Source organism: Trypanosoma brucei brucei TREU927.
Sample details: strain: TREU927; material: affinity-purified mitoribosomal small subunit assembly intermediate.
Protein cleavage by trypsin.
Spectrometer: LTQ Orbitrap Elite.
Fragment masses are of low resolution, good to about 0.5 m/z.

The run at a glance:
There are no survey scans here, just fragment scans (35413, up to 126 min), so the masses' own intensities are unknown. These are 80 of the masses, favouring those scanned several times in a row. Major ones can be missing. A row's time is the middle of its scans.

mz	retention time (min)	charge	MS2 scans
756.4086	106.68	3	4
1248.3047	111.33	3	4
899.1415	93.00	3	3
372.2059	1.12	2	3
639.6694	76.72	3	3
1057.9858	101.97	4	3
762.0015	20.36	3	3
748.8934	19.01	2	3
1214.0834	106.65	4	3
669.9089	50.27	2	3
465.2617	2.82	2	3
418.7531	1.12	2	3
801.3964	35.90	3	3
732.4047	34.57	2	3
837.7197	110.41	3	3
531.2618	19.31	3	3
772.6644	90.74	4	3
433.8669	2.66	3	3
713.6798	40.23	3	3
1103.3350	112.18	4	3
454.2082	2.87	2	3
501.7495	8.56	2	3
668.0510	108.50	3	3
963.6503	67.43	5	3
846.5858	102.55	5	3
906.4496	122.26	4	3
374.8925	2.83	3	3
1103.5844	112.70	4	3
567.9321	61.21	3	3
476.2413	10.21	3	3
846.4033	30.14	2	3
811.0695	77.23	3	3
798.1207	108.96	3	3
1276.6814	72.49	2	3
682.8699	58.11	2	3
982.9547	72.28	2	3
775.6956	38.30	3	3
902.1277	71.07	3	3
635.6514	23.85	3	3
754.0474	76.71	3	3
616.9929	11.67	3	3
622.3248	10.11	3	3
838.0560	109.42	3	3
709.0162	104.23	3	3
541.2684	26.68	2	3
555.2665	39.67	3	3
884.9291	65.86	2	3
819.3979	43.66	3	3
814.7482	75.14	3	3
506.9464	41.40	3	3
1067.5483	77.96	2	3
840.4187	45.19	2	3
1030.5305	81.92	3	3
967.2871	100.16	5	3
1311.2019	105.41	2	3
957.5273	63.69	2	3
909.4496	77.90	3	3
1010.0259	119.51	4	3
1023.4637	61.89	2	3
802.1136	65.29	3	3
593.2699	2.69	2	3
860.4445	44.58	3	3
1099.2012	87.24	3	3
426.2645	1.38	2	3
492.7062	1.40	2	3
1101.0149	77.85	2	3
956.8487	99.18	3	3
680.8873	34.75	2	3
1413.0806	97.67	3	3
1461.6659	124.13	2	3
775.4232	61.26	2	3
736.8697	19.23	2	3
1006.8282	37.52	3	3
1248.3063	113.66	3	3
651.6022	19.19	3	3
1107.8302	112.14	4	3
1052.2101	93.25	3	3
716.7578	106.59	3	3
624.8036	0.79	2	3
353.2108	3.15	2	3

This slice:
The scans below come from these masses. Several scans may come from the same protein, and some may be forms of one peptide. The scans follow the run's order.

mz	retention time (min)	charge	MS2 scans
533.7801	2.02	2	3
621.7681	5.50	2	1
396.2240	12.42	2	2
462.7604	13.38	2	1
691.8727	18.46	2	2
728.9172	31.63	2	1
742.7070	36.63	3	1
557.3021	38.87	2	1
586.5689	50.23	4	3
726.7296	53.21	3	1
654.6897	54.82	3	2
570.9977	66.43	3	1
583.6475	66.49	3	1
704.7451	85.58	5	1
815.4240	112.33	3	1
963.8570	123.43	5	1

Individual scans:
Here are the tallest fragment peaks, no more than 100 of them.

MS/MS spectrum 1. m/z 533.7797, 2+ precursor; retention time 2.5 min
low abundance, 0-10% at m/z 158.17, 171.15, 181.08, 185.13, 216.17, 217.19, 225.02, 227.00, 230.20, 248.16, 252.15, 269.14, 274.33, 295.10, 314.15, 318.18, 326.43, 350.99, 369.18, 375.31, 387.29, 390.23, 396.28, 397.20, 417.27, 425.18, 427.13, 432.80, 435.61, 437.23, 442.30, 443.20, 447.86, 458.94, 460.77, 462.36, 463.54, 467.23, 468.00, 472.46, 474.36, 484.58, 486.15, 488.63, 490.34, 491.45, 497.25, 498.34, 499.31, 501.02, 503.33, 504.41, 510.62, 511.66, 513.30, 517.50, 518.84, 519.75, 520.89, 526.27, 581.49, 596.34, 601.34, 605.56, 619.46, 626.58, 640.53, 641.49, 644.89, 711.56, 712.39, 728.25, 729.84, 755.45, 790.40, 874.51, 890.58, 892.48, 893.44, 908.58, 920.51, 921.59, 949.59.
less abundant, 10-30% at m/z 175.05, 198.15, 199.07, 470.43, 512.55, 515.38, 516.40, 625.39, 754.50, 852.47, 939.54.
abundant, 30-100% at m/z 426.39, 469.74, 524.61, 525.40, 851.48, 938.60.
Match: KSPEYSTVR
Probability: 99%
Protein: 60S ribosomal protein L6, putative (Tb10.26.0560, Q389K1)
Peak annotations:
y1-NH3: 158.17
y1: 175.05
b2-H2O: 198.15
b2: 216.17
y2: 274.33
y3: 375.31
y7++: 426.39
b4: 442.30
y4: 462.36
y8++: 469.74
precursor-H2O++: 524.61
y5: 625.39
y5 13C: 626.58
y6: 754.50
y6 13C: 755.45
y7: 851.48
y7 13C: 852.47
b8: 892.48
y8-H2O: 920.51
y8-H2O 13C: 921.59
y8: 938.60
y8 13C: 939.54

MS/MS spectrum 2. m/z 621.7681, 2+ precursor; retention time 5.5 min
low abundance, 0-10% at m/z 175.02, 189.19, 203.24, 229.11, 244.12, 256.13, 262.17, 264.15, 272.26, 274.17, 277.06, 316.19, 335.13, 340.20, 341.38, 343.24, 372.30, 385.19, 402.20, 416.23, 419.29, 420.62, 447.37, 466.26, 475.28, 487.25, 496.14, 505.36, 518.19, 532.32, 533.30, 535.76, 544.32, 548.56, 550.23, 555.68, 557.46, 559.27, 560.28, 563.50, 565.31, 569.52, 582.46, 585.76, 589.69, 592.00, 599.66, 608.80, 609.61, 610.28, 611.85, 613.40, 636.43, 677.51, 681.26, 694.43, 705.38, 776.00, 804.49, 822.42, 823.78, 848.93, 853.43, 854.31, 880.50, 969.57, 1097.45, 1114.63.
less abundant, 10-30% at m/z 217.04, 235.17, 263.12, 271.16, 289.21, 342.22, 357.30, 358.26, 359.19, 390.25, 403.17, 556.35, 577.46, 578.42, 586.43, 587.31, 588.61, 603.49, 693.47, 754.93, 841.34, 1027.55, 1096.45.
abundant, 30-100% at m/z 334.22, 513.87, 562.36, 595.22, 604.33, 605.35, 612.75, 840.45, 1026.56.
Match: SEGEFMGDKDK
Probability: 99%
Protein: 60S ribosomal protein L6, putative (Tb10.26.0560, Q389K1)
Peak annotations:
a2: 189.19
b2: 217.04
b3-H2O: 256.13
y2: 262.17
b3: 274.17
y3-H2O: 372.30
b4-H2O: 385.19
y3: 390.25
b4: 403.17
y4: 505.36
y9++: 513.87
b5-H2O: 532.32
y5-H2O: 544.32
b5: 550.23
y5: 562.36
y5 13C: 563.50
y10++: 578.42
precursor-H2O++: 612.75
b6: 681.26
y6: 693.47
y6 13C: 694.43
y7-H2O: 822.42
y7: 840.45
y7 13C: 841.34
b8: 853.43
y8: 969.57
y9: 1026.56
y9 13C: 1027.55
b10: 1096.45
b10 13C: 1097.45

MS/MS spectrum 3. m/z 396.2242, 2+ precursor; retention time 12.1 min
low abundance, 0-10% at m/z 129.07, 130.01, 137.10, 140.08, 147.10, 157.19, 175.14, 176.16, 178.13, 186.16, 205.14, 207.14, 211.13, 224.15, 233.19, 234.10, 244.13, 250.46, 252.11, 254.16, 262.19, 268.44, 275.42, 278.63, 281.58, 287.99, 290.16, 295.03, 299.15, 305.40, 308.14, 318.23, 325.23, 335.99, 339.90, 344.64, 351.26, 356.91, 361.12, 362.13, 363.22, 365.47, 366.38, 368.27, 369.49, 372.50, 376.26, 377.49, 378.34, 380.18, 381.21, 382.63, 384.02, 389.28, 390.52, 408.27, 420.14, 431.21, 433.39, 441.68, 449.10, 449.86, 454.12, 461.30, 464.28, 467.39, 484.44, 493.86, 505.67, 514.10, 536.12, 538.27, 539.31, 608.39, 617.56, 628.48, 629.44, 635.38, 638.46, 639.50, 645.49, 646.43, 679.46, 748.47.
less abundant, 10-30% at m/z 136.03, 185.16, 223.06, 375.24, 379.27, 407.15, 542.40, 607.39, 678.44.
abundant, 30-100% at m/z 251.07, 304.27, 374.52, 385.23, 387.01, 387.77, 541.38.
Match: YSGVPIR
Probability: 90%
Protein: 60S ribosomal protein L6, putative (Tb10.26.0560, Q389K1)
Peak annotations:
a2: 223.06
b2: 251.07
b3-H2O: 290.16
b3: 308.14
y3: 385.23
precursor-H2O++: 387.01
b4: 407.15
b4 13C: 408.27
y5: 541.38
y5 13C: 542.40
y6: 628.48
y6 13C: 629.44

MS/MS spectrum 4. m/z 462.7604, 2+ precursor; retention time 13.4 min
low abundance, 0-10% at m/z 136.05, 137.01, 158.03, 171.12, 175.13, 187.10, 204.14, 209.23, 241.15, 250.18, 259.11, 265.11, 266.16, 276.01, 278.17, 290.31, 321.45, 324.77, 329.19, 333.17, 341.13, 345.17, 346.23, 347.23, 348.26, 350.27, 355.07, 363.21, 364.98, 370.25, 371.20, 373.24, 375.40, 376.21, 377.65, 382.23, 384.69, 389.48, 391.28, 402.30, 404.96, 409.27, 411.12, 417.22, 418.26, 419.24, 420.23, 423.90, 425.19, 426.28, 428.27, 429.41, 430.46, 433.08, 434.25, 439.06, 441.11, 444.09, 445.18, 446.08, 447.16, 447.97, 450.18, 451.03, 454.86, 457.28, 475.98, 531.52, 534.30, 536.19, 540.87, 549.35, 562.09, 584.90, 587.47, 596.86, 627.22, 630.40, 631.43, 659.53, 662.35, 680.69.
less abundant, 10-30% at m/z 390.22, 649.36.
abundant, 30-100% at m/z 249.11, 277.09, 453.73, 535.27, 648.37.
Match: YIIATSTR
Probability: 99%
Protein: 60S ribosomal protein L6, putative (Tb10.26.0560, Q389K1)
Peak annotations:
y1: 175.13
a2: 249.11
b2: 277.09
y3-H2O: 345.17
y3: 363.21
b3: 390.22
b3 13C: 391.28
precursor-H2O++: 453.73
y5: 535.27
y5 13C: 536.19
y6-H2O: 630.40
y6-H2O 13C: 631.43
y6: 648.37
b6: 649.36

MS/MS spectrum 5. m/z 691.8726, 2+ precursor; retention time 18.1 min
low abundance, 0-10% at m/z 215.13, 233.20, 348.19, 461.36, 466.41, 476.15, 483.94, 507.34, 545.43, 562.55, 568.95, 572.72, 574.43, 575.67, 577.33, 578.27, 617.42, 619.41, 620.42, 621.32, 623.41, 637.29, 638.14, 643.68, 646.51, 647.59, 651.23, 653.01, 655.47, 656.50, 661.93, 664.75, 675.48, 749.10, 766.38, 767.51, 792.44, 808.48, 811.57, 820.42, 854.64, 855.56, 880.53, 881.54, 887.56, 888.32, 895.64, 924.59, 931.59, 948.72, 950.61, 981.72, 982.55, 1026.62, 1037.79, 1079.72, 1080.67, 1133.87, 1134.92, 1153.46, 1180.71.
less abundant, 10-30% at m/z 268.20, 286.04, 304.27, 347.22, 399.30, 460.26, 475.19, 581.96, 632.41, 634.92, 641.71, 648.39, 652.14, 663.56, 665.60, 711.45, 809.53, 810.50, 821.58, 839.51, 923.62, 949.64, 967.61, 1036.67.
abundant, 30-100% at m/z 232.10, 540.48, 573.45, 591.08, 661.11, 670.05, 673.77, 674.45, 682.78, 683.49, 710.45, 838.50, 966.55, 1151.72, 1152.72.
Match: SDEKHLQELKR
Probability: 50%
Lower-ranked matches: SDEKLHQELKR (prob. 15%)
Protein: EF-hand domain-containing protein (Tb09.160.3020, Q38F99), if the peptide is right
Peak annotations, taking the likeliest candidate:
a3: 304.27
y3-NH3: 399.30
b4: 460.26
b4 13C: 461.36
y4: 545.43
y9++: 591.08
y10++: 648.39
y5-H2O: 655.47
y5-NH3: 656.50
precursor-H2O++: 682.78
b6: 710.45
b6 13C: 711.45
a7: 810.50
b7-H2O: 820.42
b7: 838.50
b7 13C: 839.51
y7: 923.62
y7 13C: 924.59
b9: 1080.67

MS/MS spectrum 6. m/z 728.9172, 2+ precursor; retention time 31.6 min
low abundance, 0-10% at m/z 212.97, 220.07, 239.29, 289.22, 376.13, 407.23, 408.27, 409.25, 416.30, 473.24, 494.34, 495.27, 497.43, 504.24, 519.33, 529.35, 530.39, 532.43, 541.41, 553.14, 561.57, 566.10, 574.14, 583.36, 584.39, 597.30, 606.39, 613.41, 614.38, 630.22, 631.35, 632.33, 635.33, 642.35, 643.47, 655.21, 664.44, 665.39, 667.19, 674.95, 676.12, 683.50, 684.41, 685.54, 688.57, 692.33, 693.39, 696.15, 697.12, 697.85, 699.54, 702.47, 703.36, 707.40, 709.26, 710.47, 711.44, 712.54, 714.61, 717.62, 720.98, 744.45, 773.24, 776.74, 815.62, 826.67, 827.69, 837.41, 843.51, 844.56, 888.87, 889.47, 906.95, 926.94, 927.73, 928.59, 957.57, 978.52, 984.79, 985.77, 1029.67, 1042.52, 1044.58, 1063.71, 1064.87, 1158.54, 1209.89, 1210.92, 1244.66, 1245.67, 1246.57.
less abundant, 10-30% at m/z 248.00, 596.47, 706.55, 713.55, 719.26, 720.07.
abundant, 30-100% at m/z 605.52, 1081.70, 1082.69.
Match: SC[+57.0215]KPGTIAIILAGR
Probability: 99%
Protein: 60S ribosomal protein L6, putative (Tb10.26.0560, Q389K1)
Peak annotations:
b2: 248.00
b3: 376.13
y4: 416.30
y5: 529.35
y11++: 541.41
y12-H2O++: 596.47
y12++: 605.52
y6: 642.35
y6 13C: 643.47
y7: 713.55
y7 13C: 714.61
b7: 744.45
y8: 826.67
y8 13C: 827.69
y9: 927.73
y10: 984.79
y10 13C: 985.77
y11-H2O: 1063.71
y11-H2O 13C: 1064.87
y11: 1081.70
y11 13C: 1082.69
y12: 1209.89
y12 13C: 1210.92

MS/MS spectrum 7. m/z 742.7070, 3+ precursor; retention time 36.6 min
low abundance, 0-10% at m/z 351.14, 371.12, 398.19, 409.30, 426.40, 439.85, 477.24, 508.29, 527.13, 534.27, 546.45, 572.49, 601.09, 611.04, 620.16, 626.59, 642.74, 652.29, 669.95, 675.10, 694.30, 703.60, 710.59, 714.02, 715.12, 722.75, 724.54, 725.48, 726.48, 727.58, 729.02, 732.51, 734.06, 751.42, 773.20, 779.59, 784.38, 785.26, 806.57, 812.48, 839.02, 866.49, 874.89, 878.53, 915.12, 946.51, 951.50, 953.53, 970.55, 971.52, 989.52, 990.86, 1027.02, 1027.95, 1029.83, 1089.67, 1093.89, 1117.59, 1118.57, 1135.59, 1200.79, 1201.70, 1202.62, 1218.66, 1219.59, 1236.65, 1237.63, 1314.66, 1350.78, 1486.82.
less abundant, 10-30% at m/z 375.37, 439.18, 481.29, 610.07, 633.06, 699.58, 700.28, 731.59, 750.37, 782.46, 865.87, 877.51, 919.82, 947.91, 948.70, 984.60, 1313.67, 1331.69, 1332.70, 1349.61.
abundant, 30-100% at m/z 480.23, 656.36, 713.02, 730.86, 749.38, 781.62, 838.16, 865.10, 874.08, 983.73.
Match: EMAGYLHSVFTIKPGDAPHR
Probability: 99%
Protein: 60S ribosomal protein L6, putative (Tb10.26.0560, Q389K1)
Peak annotations:
b4-H2O: 371.12
y7++: 375.37
y3: 409.30
y8++: 439.18
y4: 480.23
y4 13C: 481.29
b5-H2O: 534.27
y10++: 546.45
b11-H2O++: 610.07
y11++: 620.16
y6: 652.29
y18+++: 656.36
y13++: 713.02
b13-H2O++ or b13-NH3++: 730.86
y7: 749.38
y7 13C: 750.37
y14++: 781.62
b7-H2O: 784.38
y15++: 838.16
b16-H2O++: 865.10
b16++: 874.08
y8: 877.51
y8 13C: 878.53
y16++: 919.82
y17++: 947.91
b9-H2O: 970.55
b9-H2O 13C: 971.52
y18++: 983.73
b10: 1135.59
b11: 1236.65
b11 13C: 1237.63
b12-H2O: 1331.69
b12-H2O 13C: 1332.70
b12: 1349.61
b12 13C: 1350.78

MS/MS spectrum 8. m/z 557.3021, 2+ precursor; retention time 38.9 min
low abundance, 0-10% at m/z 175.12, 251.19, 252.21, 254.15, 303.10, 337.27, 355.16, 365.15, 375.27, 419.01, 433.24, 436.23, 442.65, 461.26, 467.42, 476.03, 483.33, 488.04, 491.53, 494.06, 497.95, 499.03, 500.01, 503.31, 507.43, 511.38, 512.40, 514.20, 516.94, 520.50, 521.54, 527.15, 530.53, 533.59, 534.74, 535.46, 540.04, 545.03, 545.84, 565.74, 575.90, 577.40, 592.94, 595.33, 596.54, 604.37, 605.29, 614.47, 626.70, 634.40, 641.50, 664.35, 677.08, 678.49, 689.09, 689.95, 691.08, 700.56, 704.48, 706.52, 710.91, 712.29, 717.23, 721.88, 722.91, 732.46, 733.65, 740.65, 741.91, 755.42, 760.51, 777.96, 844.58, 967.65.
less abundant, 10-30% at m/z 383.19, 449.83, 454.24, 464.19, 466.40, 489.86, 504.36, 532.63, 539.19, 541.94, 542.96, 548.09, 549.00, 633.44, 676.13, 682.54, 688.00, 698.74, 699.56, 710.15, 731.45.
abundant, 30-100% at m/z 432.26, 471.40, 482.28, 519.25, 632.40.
Match: N[+0.9840]GPLVISGPMK
Probability: 99%
Protein: 60S ribosomal protein L6, putative (Tb10.26.0560, Q389K1)
Peak annotations:
a4: 355.16
b4-H2O: 365.15
y3: 375.27
b4: 383.19
y4: 432.26
y4 13C: 433.24
a5: 454.24
b5-H2O: 464.19
y9++: 471.40
b5: 482.28
b5 13C: 483.33
y5: 519.25
b6-H2O: 577.40
b6: 595.33
y6: 632.40
y6 13C: 633.44
b7-H2O: 664.35
b7: 682.54
y7: 731.45
y7 13C: 732.46
y8: 844.58

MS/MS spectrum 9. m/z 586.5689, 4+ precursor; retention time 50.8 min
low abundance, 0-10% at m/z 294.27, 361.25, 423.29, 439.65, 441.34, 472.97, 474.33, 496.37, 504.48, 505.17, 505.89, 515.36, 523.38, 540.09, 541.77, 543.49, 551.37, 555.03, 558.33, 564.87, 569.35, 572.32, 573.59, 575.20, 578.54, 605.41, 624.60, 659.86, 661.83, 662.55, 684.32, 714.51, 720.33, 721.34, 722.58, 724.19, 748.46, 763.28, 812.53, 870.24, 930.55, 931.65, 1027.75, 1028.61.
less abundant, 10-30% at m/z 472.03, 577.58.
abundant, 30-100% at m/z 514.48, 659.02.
Match: unknown

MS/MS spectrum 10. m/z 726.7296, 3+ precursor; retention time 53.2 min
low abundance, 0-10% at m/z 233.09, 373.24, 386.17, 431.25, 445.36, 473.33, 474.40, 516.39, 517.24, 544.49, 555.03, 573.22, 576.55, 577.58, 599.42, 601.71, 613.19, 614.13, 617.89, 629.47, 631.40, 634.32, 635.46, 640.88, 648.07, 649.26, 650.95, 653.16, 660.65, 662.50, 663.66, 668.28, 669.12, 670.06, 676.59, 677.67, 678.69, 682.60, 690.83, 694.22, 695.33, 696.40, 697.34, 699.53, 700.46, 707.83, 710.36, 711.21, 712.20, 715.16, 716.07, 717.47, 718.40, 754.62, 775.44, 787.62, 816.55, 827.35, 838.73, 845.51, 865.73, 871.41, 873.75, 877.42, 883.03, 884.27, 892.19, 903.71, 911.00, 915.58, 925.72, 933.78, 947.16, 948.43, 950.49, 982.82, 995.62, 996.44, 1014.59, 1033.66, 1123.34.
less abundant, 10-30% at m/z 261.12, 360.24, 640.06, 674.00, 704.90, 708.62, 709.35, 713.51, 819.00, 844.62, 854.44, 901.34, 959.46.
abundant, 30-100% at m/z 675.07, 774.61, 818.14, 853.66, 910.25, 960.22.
Match: LFVIASPVGPYYPSGMKPVR
Probability: 99%
Protein: Branched-chain amino acid aminotransferase, putative (30M24.285, Q586R0)
Peak annotations:
b2: 261.12
b3: 360.24
a4 or y12-H2O+++: 445.36
b4: 473.33
b5: 544.49
b6: 631.40
y14++ or y7: 774.61
y15++: 818.14
y16-H2O++: 844.62
y16++: 853.66
y8: 871.41
y17-H2O++ or y17-NH3++: 901.34
y17++: 910.25
y18++: 959.46

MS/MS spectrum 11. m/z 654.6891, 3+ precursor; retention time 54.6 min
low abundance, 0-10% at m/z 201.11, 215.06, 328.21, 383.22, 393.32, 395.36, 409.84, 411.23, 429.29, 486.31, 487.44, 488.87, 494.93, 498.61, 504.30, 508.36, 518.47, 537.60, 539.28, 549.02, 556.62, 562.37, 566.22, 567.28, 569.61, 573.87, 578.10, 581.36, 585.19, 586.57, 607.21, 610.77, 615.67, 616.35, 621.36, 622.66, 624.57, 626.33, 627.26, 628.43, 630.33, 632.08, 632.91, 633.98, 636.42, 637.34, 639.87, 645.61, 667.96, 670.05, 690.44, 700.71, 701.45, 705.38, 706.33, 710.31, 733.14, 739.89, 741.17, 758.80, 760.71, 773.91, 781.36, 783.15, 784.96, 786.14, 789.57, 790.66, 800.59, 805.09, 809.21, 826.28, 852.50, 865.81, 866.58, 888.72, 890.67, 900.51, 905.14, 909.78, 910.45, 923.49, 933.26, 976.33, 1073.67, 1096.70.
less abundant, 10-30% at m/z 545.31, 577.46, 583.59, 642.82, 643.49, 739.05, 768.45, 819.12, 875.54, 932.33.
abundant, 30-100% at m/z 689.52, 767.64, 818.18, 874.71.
Match: VDLTGVDTSAITPEIFKR
Probability: 99%
Protein: 60S ribosomal protein L6, putative (Tb10.26.0560, Q389K1)
Peak annotations:
b2: 215.06
b3: 328.21
b4-H2O: 411.23
b4: 429.29
b5: 486.31
y4-H2O: 545.31
y16-H2O+++: 577.46
y10++: 581.36
y16+++: 583.59
b6: 585.19
y12++: 689.52
y13++: 739.05
y14++: 767.64
y6: 789.57
y6 13C: 790.66
y15++: 818.18
y16++: 874.71
y17++: 932.33

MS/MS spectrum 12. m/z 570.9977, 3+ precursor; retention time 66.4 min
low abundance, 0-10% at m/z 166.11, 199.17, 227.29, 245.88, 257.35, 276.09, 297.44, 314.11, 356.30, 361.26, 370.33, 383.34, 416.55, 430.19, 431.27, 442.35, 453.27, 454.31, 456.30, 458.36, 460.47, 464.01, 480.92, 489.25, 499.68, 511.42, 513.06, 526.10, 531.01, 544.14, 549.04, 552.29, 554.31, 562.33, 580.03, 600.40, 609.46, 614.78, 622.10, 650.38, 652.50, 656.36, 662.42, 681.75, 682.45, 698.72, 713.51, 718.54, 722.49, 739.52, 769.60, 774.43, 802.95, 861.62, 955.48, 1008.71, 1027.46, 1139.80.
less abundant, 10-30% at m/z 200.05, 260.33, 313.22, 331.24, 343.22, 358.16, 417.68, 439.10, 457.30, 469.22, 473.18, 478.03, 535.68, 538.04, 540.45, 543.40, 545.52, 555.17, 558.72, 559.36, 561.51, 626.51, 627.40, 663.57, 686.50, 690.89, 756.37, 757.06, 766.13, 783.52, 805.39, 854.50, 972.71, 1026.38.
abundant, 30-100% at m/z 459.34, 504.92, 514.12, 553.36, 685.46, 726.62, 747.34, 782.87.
Match: AQLQNAIDTALIQAIK
Probability: 99%
Protein: 60S ribosomal protein L6, putative (Tb10.26.0560, Q389K1)
Peak annotations:
b2: 200.05
y2: 260.33
b3: 313.22
y3: 331.24
y4-NH3: 442.35
y4: 459.34
y4 13C: 460.47
b10-H2O++: 504.92
b10++: 514.12
y10++: 543.40
b5: 555.17
b11-H2O++: 561.51
y6: 685.46
y6 13C: 686.50
b13++ or y13-H2O++: 690.89
b7-NH3: 722.49
b14++: 726.62
b7 or y7-NH3: 739.52
y7 or y14++: 756.37
b15++: 782.87
b8: 854.50
b9: 955.48
y9: 972.71
b10: 1026.38
b10 13C: 1027.46

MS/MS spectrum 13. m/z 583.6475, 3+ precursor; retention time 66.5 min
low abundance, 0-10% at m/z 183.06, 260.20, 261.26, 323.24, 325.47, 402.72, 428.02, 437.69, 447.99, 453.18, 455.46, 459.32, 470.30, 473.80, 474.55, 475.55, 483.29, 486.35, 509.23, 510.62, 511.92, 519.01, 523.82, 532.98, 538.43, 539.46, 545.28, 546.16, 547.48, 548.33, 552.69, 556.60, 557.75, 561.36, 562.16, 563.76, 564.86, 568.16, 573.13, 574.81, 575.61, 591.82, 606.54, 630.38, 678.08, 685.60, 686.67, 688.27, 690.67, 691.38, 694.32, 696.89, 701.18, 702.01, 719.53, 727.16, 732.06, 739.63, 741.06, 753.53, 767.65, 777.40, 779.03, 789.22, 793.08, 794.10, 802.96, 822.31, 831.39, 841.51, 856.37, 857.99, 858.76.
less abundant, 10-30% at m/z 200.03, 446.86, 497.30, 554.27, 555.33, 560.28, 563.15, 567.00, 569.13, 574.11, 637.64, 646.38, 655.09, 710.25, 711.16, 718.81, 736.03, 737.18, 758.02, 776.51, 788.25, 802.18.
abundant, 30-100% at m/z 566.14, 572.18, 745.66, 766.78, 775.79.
Match: no reliable match

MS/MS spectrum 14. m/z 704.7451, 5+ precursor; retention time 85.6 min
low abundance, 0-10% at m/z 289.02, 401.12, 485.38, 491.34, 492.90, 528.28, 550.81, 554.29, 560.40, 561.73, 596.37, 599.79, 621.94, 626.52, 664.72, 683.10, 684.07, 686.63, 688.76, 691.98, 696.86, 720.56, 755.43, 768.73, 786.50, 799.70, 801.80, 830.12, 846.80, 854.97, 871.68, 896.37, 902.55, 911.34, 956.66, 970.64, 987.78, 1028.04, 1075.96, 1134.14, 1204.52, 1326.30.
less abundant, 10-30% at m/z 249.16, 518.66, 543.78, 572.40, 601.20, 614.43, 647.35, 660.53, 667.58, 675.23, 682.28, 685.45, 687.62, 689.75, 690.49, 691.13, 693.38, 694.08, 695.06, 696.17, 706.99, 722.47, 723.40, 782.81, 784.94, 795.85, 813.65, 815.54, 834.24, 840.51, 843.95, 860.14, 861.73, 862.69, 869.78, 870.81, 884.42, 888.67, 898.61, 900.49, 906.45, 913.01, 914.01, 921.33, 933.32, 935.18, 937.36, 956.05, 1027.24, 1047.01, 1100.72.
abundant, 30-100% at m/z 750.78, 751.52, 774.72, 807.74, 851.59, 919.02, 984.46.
Match: no confident match

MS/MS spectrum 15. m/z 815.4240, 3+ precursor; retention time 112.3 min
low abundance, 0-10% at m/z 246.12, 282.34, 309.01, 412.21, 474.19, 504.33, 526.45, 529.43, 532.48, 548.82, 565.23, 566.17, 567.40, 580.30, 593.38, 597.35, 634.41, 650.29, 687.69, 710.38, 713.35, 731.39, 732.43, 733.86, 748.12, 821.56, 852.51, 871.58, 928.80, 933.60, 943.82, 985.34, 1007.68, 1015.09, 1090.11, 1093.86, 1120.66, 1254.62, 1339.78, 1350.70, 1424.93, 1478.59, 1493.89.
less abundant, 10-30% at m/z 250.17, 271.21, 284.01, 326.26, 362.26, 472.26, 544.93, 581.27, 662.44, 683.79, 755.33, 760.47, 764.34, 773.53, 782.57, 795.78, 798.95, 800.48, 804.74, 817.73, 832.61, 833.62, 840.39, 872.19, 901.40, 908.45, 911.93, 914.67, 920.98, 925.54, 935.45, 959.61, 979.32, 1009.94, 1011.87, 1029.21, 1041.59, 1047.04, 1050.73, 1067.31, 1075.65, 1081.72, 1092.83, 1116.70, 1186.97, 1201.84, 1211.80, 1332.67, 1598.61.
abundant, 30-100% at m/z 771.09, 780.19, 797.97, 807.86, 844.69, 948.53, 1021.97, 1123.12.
Match: no reliable match

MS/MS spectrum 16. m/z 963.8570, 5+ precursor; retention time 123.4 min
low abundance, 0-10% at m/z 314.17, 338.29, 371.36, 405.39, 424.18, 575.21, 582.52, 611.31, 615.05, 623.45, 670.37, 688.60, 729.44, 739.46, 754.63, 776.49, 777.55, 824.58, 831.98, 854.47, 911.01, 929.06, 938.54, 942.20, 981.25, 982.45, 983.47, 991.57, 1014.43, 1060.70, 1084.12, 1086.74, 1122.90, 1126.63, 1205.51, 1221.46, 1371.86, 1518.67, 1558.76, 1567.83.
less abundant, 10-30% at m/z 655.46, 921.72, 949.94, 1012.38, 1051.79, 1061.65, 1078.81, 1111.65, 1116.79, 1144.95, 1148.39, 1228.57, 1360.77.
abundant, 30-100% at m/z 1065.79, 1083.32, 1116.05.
Match: no reliable match

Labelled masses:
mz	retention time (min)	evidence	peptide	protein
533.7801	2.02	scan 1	KSPEYSTVR	60S ribosomal protein L6, putative (Q389K1)
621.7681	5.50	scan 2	SEGEFMGDKDK	60S ribosomal protein L6, putative (Q389K1)
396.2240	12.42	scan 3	YSGVPIR	60S ribosomal protein L6, putative (Q389K1)
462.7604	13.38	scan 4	YIIATSTR	60S ribosomal protein L6, putative (Q389K1)
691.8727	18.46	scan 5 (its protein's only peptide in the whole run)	SDEKHLQELKR (uncertain)	EF-hand domain-containing protein (Q38F99), if the peptide is right (rests on one peptide)
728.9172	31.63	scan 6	SC[+57.0215]KPGTIAIILAGR	60S ribosomal protein L6, putative (Q389K1)
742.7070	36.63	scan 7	EMAGYLHSVFTIKPGDAPHR	60S ribosomal protein L6, putative (Q389K1)
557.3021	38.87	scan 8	N[+0.9840]GPLVISGPMK	60S ribosomal protein L6, putative (Q389K1)
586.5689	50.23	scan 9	not assigned	-
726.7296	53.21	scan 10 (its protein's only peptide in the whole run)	LFVIASPVGPYYPSGMKPVR	30M24.285 (rests on one peptide)
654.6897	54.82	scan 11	VDLTGVDTSAITPEIFKR	60S ribosomal protein L6, putative (Q389K1)
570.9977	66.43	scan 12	AQLQNAIDTALIQAIK	60S ribosomal protein L6, putative (Q389K1)
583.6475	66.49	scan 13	not assigned	-
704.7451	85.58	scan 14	not assigned	-
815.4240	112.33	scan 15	not assigned	-
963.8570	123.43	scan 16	not assigned	-

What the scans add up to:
- Scans 1, 2, 3, 4, 6, 7, 8, 11 and 12: 9 peptides of 60S ribosomal protein L6, putative (Tb10.26.0560, Q389K1). These scans cover residues 19-27, 29-42, 57-74, 80-105, 114-124, 148-163 and 170-189 of its 192 residues.